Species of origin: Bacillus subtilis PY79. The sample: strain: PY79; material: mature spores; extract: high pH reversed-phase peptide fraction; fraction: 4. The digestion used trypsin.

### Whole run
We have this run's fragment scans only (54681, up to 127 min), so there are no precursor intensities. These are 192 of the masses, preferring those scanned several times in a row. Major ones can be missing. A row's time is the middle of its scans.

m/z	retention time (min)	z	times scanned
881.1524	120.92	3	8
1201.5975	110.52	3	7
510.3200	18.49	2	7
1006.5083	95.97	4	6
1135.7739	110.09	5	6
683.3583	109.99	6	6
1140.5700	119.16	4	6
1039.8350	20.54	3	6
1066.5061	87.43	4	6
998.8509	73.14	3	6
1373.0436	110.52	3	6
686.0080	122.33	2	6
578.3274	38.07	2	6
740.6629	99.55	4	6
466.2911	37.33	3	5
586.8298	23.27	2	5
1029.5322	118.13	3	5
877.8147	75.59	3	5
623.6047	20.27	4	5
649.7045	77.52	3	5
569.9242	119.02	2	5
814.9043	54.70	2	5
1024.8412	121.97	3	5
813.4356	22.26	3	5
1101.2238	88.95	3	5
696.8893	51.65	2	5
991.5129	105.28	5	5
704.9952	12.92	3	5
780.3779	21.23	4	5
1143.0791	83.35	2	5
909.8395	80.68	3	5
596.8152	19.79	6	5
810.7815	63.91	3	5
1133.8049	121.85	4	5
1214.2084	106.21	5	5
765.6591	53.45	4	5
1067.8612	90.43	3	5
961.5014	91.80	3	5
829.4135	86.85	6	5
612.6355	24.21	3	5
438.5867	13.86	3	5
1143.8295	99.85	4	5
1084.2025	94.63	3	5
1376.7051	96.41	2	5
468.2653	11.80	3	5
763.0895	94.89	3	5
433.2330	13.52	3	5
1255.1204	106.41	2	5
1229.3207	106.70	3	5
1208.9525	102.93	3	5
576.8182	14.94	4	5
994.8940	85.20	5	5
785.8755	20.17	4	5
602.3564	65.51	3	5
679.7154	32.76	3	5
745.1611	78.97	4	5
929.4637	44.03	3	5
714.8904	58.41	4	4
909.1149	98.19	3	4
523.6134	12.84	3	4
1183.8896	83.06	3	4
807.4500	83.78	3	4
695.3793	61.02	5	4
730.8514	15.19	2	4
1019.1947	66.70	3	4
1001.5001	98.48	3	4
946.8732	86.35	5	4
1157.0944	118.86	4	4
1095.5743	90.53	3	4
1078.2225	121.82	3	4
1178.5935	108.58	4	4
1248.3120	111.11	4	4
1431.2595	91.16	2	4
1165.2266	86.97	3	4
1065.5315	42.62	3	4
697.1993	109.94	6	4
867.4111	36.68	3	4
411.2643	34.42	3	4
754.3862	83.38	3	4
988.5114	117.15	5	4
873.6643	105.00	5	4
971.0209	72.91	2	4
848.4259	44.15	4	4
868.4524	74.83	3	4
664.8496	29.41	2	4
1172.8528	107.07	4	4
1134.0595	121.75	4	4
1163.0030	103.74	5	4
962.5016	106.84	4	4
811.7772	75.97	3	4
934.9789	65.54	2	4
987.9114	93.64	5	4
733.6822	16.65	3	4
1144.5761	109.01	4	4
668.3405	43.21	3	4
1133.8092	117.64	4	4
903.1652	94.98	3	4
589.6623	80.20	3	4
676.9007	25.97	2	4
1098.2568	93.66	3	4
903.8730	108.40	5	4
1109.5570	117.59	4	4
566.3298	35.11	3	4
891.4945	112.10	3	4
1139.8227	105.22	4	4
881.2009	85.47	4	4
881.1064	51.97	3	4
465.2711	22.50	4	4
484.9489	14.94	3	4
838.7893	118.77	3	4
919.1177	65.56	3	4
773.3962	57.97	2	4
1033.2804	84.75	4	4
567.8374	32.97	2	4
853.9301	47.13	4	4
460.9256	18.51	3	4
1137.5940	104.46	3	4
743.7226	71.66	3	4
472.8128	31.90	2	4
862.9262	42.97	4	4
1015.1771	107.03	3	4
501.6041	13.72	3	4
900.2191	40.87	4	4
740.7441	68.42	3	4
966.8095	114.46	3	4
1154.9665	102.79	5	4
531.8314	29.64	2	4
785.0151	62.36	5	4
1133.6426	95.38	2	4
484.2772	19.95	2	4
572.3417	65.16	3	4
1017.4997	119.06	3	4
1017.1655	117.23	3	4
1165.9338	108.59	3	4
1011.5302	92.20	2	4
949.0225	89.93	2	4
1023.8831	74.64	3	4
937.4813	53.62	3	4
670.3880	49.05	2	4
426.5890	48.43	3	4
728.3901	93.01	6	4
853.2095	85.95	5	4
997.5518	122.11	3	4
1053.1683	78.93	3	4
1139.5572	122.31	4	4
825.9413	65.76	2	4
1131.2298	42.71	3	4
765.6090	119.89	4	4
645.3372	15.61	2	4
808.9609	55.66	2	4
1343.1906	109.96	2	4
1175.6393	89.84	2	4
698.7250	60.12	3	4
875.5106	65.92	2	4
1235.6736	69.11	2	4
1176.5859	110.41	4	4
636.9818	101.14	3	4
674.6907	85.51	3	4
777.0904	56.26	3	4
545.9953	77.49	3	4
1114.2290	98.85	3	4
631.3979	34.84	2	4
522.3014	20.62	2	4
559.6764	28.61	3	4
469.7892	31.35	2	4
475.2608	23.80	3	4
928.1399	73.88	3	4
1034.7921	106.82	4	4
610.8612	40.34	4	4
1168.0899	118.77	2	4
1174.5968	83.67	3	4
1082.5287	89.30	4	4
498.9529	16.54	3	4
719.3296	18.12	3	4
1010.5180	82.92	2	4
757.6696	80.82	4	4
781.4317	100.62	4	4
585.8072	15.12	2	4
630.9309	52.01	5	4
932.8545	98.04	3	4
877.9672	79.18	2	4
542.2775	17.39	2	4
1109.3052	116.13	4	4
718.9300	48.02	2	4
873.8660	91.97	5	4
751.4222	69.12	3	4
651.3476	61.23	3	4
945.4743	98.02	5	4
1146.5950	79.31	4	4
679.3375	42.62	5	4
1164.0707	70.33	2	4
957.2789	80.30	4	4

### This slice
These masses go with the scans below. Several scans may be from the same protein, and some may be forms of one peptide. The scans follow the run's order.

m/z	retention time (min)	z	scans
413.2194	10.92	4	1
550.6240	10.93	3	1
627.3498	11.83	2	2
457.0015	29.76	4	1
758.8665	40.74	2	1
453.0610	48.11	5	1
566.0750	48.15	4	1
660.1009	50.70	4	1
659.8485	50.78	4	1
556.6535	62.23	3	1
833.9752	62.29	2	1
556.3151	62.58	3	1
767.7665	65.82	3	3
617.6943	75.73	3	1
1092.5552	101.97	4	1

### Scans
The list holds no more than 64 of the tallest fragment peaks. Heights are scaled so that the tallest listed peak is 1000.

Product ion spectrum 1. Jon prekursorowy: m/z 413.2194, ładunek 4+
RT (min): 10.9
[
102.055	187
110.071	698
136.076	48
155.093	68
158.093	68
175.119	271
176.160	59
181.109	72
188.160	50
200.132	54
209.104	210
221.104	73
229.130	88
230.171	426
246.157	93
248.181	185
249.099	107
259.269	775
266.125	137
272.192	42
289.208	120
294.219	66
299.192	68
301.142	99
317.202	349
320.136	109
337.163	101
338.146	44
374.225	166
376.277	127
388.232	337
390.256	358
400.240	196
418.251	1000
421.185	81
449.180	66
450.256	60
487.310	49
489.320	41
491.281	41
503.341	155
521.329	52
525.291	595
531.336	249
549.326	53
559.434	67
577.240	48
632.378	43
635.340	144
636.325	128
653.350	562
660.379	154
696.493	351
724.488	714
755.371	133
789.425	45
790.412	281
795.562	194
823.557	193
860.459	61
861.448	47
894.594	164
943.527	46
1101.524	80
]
Explained peaks: 102.055 imm. E, 110.071 imm. H, 158.093 y1-17, 175.119 y1, 181.109 int AH-28, 209.104 int AH, 229.130 y2-17, 230.171 tag ion, 246.157 y2, 266.125 int HQ, 289.208 a1, 317.202 b1, 320.136 int EAH-18, 337.163 int AHQ, 338.146 int EAH, 388.232 y4, 390.256 a2, 400.240 b2-18, 418.251 b2, 503.341 a3, 525.291 y5, 531.336 b3, 636.325 y6-17, 653.350 y6, 660.379 b4, 789.425 b5, 790.412 y7, 860.459 b6, 861.448 y8, 1101.524 y10-18
Call: [TMT6plex]-STLEEAHQHAAAR
Match confidence: 99%

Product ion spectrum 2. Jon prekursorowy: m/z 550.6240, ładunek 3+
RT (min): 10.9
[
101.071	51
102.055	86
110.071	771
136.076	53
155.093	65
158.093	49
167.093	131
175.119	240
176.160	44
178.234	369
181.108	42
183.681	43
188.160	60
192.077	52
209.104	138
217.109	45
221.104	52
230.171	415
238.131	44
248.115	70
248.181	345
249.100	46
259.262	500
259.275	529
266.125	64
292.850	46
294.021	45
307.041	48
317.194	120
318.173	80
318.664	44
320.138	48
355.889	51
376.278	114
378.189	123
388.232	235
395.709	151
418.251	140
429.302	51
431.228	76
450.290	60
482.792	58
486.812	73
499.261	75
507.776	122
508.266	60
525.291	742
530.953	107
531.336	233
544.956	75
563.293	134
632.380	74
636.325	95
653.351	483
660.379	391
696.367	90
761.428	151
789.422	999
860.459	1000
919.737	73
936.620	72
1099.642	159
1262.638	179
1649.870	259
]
The same neutral mass as scan 1, at another charge and at about the same time. Recurring here: scan 1's b3, b4, b5, b6, y1, y4, y5 and y6.
Explained peaks: 101.071 imm. Q, 102.055 imm. E, 110.071 imm. H, 158.093 y1-17, 175.119 y1, 181.108 int AH-28, 209.104 int AH, 230.171 tag ion, 238.131 int HQ-28, 266.125 int HQ, 317.194 y3, 318.664 y6-17^2, 388.232 y4, 395.709 y7^2, 418.251 b2, 431.228 y8^2, 499.261 b7^2, 508.266 y5-17, 525.291 y5, 531.336 b3, 544.956 p-17^3, 563.293 b8^2, 632.380 a4, 636.325 y6-17, 653.351 y6, 660.379 b4, 761.428 a5, 789.422 b5, 860.459 b6, 1262.638 b9, 1649.870 p
Call: [TMT6plex]-STLEEAHQHAAAR
Match confidence: 99%

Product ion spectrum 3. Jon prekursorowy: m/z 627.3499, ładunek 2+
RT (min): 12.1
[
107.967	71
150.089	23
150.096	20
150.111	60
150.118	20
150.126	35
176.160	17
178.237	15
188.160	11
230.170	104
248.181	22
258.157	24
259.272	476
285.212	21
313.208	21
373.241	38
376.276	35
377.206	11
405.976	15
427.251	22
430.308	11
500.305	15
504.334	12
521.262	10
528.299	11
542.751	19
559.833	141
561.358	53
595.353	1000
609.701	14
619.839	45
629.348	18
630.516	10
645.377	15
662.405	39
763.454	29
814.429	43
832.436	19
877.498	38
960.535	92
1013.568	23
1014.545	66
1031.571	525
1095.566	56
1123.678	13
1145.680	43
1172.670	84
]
Explained peaks: 230.170 tag ion, 376.276 y1, 377.206 b1, 427.251 b2-64, 504.334 y2, 528.299 b3-64, 561.358 y3, 595.353 p-64^2, 629.348 b4-64, 645.377 y4-17, 662.405 y4, 763.454 y5, 814.429 b6-64, 877.498 y6
Call: [TMT6plex]-M[Oxidation]NTTGQK[TMT6plex]
Match confidence: 90%

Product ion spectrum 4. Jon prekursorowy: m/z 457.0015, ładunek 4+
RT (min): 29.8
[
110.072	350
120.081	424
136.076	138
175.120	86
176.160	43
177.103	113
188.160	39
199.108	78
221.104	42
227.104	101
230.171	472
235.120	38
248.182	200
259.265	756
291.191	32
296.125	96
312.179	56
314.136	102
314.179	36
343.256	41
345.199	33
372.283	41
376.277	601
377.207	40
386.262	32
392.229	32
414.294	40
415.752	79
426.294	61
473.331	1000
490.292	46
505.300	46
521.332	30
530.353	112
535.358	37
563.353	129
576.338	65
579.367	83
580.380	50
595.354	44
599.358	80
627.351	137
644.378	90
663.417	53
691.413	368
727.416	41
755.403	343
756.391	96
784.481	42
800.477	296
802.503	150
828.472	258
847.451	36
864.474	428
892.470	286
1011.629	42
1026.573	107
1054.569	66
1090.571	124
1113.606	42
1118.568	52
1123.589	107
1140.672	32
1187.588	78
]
Explained peaks: 110.072 imm. H, 120.081 imm. F, 230.171 tag ion, 296.125 int PES-18, 314.136 int PES, 314.179 b3^2, 376.277 y1, 377.207 b1, 426.294 b2-64, 473.331 y2, 490.292 b2, 563.353 b3-64, 599.358 a3, 627.351 b3, 691.413 b4-64, 727.416 a4, 755.403 b4, 828.472 b5-64, 864.474 a5, 892.470 b5, 1054.569 b7-64, 1090.571 a7, 1118.568 b7, 1187.588 b8-18
Call: [TMT6plex]-M[Oxidation]IHQHPESFPK[TMT6plex]
Match confidence: 99%

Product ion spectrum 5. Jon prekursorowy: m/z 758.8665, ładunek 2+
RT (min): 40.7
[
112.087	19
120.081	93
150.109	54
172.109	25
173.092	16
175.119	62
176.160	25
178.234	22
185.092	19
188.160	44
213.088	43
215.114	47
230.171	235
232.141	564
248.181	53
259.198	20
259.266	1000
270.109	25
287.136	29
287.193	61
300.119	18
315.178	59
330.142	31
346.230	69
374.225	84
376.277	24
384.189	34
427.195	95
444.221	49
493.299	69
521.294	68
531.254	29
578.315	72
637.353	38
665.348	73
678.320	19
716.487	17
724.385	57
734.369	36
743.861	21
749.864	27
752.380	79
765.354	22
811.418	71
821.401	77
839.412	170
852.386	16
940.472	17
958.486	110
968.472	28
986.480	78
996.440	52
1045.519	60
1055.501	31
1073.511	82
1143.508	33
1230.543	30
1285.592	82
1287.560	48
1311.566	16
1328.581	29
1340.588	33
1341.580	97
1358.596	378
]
Explained peaks: 112.087 imm. R-17, 120.081 imm. F, 175.119 y1, 185.092 int SP, 213.088 int PD, 215.114 y2-17, 230.171 tag ion, 232.141 y2, 259.198 a1, 270.109 int PDG, 287.193 b1, 300.119 int SPD, 330.142 y3-17, 346.230 a2, 374.225 b2, 427.195 y4-17, 444.221 y4, 493.299 a3, 521.294 b3, 531.254 y5, 578.315 b4, 637.353 a5, 665.348 b5, 678.320 y6, 724.385 a6, 734.369 b6-18, 749.864 p-18^2, 752.380 b6, 765.354 y7, 811.418 a7, 821.401 b7-18, 839.412 b7, 852.386 y8, 958.486 a8, 968.472 b8-18, 986.480 b8, 996.440 y10, 1045.519 a9, 1055.501 b9-18, 1073.511 b9, 1143.508 y11, 1230.543 y12, 1285.592 b11
Call: [TMT6plex]-GSFGSSSFSPDGR
Match confidence: 99%

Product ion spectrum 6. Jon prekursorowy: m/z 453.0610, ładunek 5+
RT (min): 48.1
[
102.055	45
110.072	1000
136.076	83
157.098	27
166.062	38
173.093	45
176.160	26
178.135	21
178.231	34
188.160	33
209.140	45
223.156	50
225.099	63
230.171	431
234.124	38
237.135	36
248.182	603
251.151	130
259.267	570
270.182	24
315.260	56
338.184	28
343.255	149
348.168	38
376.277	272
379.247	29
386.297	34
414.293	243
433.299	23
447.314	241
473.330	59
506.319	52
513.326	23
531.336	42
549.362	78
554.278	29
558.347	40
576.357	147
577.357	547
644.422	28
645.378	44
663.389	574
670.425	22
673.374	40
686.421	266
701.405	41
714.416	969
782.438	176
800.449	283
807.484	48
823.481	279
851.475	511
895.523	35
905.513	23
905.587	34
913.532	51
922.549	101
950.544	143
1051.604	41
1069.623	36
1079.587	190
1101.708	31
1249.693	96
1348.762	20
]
Explained peaks: 102.055 imm. E, 110.072 imm. H, 136.076 imm. Y, 157.098 int GV, 209.140 int HV-28, 223.156 int LH-28, 225.099 int HS, 230.171 tag ion, 237.135 int HV, 251.151 int LH, 270.182 int LGV, 315.260 a1, 338.184 int LHS, 343.255 b1, 376.277 y1, 386.297 a2, 414.293 b2, 447.314 y2, 549.362 a3, 558.347 y3-18, 576.357 y3, 577.357 b3, 645.378 y4-18, 663.389 y4, 686.421 a4, 714.416 b4, 782.438 y5-18, 800.449 y5, 823.481 a5, 851.475 b5, 895.523 y6-18, 913.532 y6, 922.549 a6, 950.544 b6, 1051.604 y8-18, 1069.623 y8, 1079.587 b7, 1249.693 b9, 1348.762 b10
Call: [TMT6plex]-LAYHHVELGVLHSEAK[TMT6plex]
Match confidence: 99%

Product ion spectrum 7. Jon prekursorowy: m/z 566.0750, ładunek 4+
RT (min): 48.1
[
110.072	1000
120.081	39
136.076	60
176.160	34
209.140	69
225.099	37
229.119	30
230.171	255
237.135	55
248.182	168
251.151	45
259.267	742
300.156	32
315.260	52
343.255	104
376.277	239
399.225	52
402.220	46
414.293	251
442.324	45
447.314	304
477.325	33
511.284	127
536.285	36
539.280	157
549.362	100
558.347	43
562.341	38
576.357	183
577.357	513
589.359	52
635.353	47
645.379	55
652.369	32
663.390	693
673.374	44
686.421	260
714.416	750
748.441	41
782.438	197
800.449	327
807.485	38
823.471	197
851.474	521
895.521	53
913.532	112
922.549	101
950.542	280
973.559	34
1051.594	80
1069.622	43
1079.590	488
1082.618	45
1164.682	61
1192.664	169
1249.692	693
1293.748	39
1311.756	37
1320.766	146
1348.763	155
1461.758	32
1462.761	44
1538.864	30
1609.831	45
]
The same neutral mass as scan 6, in a different charge state and at about the same time. Shared peaks include scan 6's b10, y1, y2, y3, y4, y5, y6 and y8.
Explained peaks: 110.072 imm. H, 136.076 imm. Y, 209.140 int HV-28, 225.099 int HS, 229.119 int VE, 230.171 tag ion, 237.135 int HV, 251.151 int LH, 300.156 int ELG, 315.260 a1, 343.255 b1, 376.277 y1, 399.225 int VELG, 414.293 b2, 447.314 y2, 549.362 a3, 558.347 y3-18, 576.357 y3, 577.357 b3, 645.379 y4-18, 663.390 y4, 686.421 a4, 714.416 b4, 782.438 y5-18, 800.449 y5, 851.474 b5, 895.521 y6-18, 913.532 y6, 922.549 a6, 950.542 b6, 1051.594 a7, 1069.622 y8, 1079.590 b7, 1164.682 a8, 1192.664 b8, 1249.692 b9, 1293.748 y10-18, 1311.756 y10, 1320.766 a10, 1348.763 b10
Call: [TMT6plex]-LAYHHVELGVLHSEAK[TMT6plex]
Match confidence: 99%

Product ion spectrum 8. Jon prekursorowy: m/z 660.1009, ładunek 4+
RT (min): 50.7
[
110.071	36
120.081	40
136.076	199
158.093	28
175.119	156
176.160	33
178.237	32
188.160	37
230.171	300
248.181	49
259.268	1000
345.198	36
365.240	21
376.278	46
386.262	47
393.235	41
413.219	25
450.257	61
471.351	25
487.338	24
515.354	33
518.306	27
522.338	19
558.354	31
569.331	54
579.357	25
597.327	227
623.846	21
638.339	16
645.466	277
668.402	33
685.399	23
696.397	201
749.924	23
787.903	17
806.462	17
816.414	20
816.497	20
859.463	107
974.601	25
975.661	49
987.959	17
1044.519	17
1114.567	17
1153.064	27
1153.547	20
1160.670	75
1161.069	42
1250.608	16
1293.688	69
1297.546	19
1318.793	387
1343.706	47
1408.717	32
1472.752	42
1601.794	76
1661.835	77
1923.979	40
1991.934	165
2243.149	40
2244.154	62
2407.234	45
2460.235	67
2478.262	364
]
Explained peaks: 120.081 imm. F, 136.076 imm. Y, 158.093 y1-17, 175.119 y1, 230.171 tag ion, 365.240 a1, 393.235 b1, 450.257 b2, 471.351 int LK[TMT6plex], 515.354 y2-17, 518.306 y7^2, 569.331 a3, 597.327 b3, 638.339 y9-18^2, 645.466 y3, 668.402 a4, 696.397 b4, 859.463 b5, 987.959 b15-17^2, 1293.688 y9, 1343.706 b9, 1408.717 y10, 1472.752 b10, 1601.794 b11, 1661.835 y12-17, 1923.979 y14-17, 1991.934 b15, 2244.154 y17
Call: [TMT6plex]-YGFVYVNRDEESTSDLK[TMT6plex]R via the M+1 peak
Match confidence: 99%

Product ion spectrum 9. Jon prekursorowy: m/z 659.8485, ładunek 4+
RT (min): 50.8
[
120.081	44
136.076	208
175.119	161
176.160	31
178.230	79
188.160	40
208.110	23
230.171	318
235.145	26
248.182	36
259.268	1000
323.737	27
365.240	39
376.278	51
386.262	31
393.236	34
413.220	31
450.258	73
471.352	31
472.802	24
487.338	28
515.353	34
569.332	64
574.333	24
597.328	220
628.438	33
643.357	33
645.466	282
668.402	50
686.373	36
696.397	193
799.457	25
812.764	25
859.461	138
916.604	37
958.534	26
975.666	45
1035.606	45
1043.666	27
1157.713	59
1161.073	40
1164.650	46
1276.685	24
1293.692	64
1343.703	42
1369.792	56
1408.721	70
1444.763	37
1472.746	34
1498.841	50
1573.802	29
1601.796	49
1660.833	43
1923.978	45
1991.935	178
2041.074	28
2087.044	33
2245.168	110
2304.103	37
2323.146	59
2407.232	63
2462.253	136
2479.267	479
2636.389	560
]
Explained peaks: 120.081 imm. F, 136.076 imm. Y, 175.119 y1, 230.171 tag ion, 365.240 a1, 393.236 b1, 450.258 b2, 515.353 y2-17, 569.332 a3, 597.328 b3, 628.438 y3-17, 645.466 y3, 668.402 a4, 696.397 b4, 859.461 b5, 958.534 b6, 1035.606 y7, 1164.650 y8, 1293.692 y9, 1343.703 b9, 1408.721 y10, 1472.746 b10, 1573.802 a11, 1601.796 b11, 1923.978 y14-17, 1991.935 b15, 2636.389 p
Call: [TMT6plex]-YGFVYVNRDEESTSDLK[TMT6plex]R
Match confidence: 99%

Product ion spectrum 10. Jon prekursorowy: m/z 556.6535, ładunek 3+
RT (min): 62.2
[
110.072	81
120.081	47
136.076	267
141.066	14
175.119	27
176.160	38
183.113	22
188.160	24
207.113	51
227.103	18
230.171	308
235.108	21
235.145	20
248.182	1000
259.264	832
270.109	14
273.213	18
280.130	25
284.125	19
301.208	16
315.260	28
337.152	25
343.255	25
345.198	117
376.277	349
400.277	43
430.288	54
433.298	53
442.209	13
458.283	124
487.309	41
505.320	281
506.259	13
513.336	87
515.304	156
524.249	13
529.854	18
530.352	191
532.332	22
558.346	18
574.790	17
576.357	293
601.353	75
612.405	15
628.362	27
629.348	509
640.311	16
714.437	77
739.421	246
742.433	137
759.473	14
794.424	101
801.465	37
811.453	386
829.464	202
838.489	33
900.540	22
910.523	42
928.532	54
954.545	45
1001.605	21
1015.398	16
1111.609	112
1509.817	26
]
Explained peaks: 136.076 imm. Y, 207.113 int YA-28, 230.171 tag ion, 235.108 int YA, 345.198 b1, 376.277 y1, 430.288 a2, 458.283 b2, 487.309 a3, 505.320 y2, 515.304 b3, 558.346 y3-18, 576.357 y3, 601.353 a4, 629.348 b4, 714.437 a5, 739.421 y4, 742.433 b5, 801.465 a6, 811.453 b6-18, 829.464 b6, 838.489 y5, 900.540 a7, 910.523 b7-18, 928.532 b7
Call: [TMT6plex]-DIGNLSVYAEK[TMT6plex] via the M+1 peak
Match confidence: 99%

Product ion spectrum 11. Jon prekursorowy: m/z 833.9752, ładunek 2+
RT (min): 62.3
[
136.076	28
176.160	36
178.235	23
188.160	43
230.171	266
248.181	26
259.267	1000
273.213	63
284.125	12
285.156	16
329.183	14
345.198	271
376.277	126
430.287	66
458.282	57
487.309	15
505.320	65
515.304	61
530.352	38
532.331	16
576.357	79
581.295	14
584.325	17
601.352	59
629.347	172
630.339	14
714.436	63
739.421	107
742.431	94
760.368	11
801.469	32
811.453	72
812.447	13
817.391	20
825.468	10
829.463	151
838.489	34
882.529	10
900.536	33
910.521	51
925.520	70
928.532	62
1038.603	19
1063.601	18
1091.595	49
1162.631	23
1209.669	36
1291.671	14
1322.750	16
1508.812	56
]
Explained peaks: 136.076 imm. Y, 230.171 tag ion, 285.156 int IGN, 345.198 b1, 376.277 y1, 430.287 a2, 458.282 b2, 487.309 a3, 505.320 y2, 515.304 b3, 576.357 y3, 601.352 a4, 629.347 b4, 714.436 a5, 739.421 y4, 742.431 b5, 801.469 a6, 811.453 b6-18, 825.468 p-17^2, 829.463 b6, 838.489 y5, 900.536 a7, 910.521 b7-18, 925.520 y6, 928.532 b7, 1038.603 y7, 1063.601 a8, 1091.595 b8, 1162.631 b9, 1209.669 y9, 1291.671 b10, 1322.750 y10
Call: [TMT6plex]-DIGNLSVYAEK[TMT6plex]
Match confidence: 99%

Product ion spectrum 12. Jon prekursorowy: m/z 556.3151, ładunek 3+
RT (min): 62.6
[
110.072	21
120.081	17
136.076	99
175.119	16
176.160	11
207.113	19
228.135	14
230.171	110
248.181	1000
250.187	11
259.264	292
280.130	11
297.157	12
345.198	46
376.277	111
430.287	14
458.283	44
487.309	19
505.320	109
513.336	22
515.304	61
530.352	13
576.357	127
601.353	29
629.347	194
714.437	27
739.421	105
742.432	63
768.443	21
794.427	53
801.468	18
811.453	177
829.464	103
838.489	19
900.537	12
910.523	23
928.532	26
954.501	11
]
Same neutral mass as scan 11, at another charge and at about the same time. The peaks in common include scan 11's b5, b6, b7, y1, y2, y3, y4 and y5.
Explained peaks: 136.076 imm. Y, 228.135 int NL, 230.171 tag ion, 345.198 b1, 376.277 y1, 430.287 a2, 458.283 b2, 487.309 a3, 505.320 y2, 515.304 b3, 576.357 y3, 601.353 a4, 629.347 b4, 714.437 a5, 739.421 y4, 742.432 b5, 801.468 a6, 811.453 b6-18, 829.464 b6, 838.489 y5, 900.537 a7, 910.523 b7-18, 928.532 b7
Call: [TMT6plex]-DIGNLSVYAEK[TMT6plex]
Match confidence: 90%

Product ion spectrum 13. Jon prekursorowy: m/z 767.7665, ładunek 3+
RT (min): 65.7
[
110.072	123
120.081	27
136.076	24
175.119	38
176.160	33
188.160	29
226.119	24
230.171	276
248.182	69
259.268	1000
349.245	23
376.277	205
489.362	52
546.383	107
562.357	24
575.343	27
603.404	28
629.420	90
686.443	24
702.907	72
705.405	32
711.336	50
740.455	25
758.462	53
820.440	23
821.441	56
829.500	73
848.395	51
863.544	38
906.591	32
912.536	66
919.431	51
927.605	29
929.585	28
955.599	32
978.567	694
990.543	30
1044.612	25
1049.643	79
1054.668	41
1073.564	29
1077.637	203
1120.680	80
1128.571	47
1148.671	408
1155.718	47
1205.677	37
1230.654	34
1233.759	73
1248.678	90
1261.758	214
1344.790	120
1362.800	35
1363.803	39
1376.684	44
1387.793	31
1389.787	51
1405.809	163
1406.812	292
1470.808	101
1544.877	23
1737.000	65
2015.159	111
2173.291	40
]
Explained peaks: 120.081 imm. F, 230.171 tag ion, 349.245 a1, 376.277 y1, 489.362 y2, 546.383 y3, 629.420 y4-64, 758.462 y5-64, 829.500 y6-64, 863.544 b3, 978.567 b4, 1049.643 a5, 1077.637 b5, 1120.680 a6, 1148.671 b6, 1233.759 a7, 1261.758 b7, 1344.790 b8-64, 1544.877 b10-64
Call: [TMT6plex]-FK[TMT6plex]EDVALM[Oxidation]AEM[Oxidation]GLK[TMT6plex]
Match confidence: 99%

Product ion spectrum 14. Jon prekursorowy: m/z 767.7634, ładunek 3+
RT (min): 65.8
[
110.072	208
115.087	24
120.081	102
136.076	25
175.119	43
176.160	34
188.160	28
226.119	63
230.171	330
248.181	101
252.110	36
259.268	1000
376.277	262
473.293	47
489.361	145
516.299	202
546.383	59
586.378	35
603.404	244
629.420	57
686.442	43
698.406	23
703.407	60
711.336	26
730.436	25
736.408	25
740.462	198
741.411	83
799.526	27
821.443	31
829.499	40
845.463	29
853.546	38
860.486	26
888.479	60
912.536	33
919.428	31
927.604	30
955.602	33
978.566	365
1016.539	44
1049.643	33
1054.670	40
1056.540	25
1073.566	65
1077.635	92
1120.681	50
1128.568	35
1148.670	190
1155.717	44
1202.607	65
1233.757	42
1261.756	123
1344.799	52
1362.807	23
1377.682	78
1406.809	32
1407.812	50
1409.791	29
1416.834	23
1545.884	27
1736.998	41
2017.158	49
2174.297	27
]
The same precursor as scan 13 and at about the same time. The peaks in common include that scan's b4, b5, b6, b7, y1, y2 and y3.
Explained peaks: 120.081 imm. F, 230.171 tag ion, 376.277 y1, 489.361 y2, 546.383 y3, 629.420 y4-64, 829.499 y6-64, 978.566 b4, 1049.643 a5, 1077.635 b5, 1120.681 a6, 1148.670 b6, 1233.757 a7, 1261.756 b7, 1344.799 b8-64
Call: [TMT6plex]-FK[TMT6plex]EDVALM[Oxidation]AEM[Oxidation]GLK[TMT6plex]
Match confidence: 99%

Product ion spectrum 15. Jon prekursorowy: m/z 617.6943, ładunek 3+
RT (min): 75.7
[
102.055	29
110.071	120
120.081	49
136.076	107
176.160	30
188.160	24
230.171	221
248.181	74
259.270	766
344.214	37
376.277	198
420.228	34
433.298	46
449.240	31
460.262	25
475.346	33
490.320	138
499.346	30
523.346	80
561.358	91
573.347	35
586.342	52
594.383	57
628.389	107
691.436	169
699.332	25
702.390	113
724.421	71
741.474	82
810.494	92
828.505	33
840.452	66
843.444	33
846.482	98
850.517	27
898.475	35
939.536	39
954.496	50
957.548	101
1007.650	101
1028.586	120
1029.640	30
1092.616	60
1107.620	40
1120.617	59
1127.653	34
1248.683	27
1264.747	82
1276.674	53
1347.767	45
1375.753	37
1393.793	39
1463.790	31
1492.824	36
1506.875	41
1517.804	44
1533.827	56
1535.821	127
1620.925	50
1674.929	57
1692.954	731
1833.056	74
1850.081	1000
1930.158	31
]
Explained peaks: 102.055 imm. E, 136.076 imm. Y, 230.171 tag ion, 376.277 y1, 433.298 y2, 490.320 y3, 499.346 b3, 561.358 y4, 628.389 b4, 724.421 y5, 741.474 b5, 810.494 b6-18, 828.505 b6, 939.536 b7-18, 957.548 b7, 1028.586 b8, 1127.653 b9
Call: [TMT6plex]-LGVELSEAVYAGGK[TMT6plex]
Match confidence: 99%

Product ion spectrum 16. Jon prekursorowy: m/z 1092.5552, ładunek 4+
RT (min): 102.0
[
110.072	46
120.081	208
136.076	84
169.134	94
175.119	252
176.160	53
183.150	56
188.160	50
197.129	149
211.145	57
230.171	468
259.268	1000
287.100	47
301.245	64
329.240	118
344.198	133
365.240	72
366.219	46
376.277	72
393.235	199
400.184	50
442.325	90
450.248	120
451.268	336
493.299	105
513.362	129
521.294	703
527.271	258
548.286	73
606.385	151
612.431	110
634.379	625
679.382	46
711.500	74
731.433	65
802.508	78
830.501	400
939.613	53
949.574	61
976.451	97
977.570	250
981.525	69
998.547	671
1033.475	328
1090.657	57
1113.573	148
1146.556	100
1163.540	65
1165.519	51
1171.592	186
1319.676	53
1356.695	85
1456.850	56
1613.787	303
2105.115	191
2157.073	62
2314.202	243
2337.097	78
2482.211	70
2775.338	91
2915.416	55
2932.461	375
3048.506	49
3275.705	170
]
Explained peaks: 120.081 imm. F, 136.076 imm. Y, 169.134 int PV-28, 175.119 y1, 183.150 int LP-28, 197.129 int PV, 211.145 int LP, 230.171 tag ion, 344.198 int PVF, 365.240 a1, 393.235 b1, 451.268 y3, 493.299 a2, 521.294 b2, 548.286 y4-18, 606.385 a3, 634.379 b3, 679.382 y5, 731.433 b4, 802.508 a5, 830.501 b5, 949.574 a6, 977.570 b6, 981.525 y7-17, 998.547 y7, 1090.657 b7, 1113.573 y8, 1613.787 y13, 2314.202 y17, 2915.416 y23-17, 2932.461 y23
Call: [TMT6plex]-YQLPVFITEN[Deamidated]GLGEFDK[TMT6plex]VEDGTVQDDYRIDYLR
Match confidence: 85%

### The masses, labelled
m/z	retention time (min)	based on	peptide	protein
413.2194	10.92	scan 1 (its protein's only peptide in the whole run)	[TMT6plex]-STLEEAHQHAAAR	Competence protein (A0A162UV71) (rests on one peptide)
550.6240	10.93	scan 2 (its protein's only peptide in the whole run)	[TMT6plex]-STLEEAHQHAAAR	Competence protein (A0A162UV71) (rests on one peptide)
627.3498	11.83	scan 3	[TMT6plex]-M[Oxidation]NTTGQK[TMT6plex]	bglC
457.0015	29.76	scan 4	[TMT6plex]-M[Oxidation]IHQHPESFPK[TMT6plex]	bglC
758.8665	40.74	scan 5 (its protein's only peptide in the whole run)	[TMT6plex]-GSFGSSSFSPDGR	yuxL (rests on one peptide)
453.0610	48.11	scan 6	[TMT6plex]-LAYHHVELGVLHSEAK[TMT6plex]	yfmL
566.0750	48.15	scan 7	[TMT6plex]-LAYHHVELGVLHSEAK[TMT6plex]	yfmL
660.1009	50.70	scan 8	[TMT6plex]-YGFVYVNRDEESTSDLK[TMT6plex]R via the M+1 peak	bglC
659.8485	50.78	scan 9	[TMT6plex]-YGFVYVNRDEESTSDLK[TMT6plex]R	bglC
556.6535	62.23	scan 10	[TMT6plex]-DIGNLSVYAEK[TMT6plex] via the M+1 peak	yfmL
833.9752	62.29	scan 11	[TMT6plex]-DIGNLSVYAEK[TMT6plex]	yfmL
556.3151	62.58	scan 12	[TMT6plex]-DIGNLSVYAEK[TMT6plex]	yfmL
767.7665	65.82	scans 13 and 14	[TMT6plex]-FK[TMT6plex]EDVALM[Oxidation]AEM[Oxidation]GLK[TMT6plex]	bglC
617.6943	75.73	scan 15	[TMT6plex]-LGVELSEAVYAGGK[TMT6plex]	yfmL
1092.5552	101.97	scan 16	[TMT6plex]-YQLPVFITEN[Deamidated]GLGEFDK[TMT6plex]VEDGTVQDDYRIDYLR	bglC

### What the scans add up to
- Scans 3, 4, 8, 9, 13, 14 and 16: 5 peptides of Aryl-phospho-beta-D-glucosidase BglC (bglC, P42403). These scans cover residues 1-11, 64-77, 319-325, 370-402 and 440-457 of its 477 residues.
- Scans 6, 7, 10, 11, 12 and 15: 3 peptides of Probable ATP-dependent RNA helicase YfmL (yfmL, O34750). These scans cover residues 250-276 and 359-372 of its 376 residues.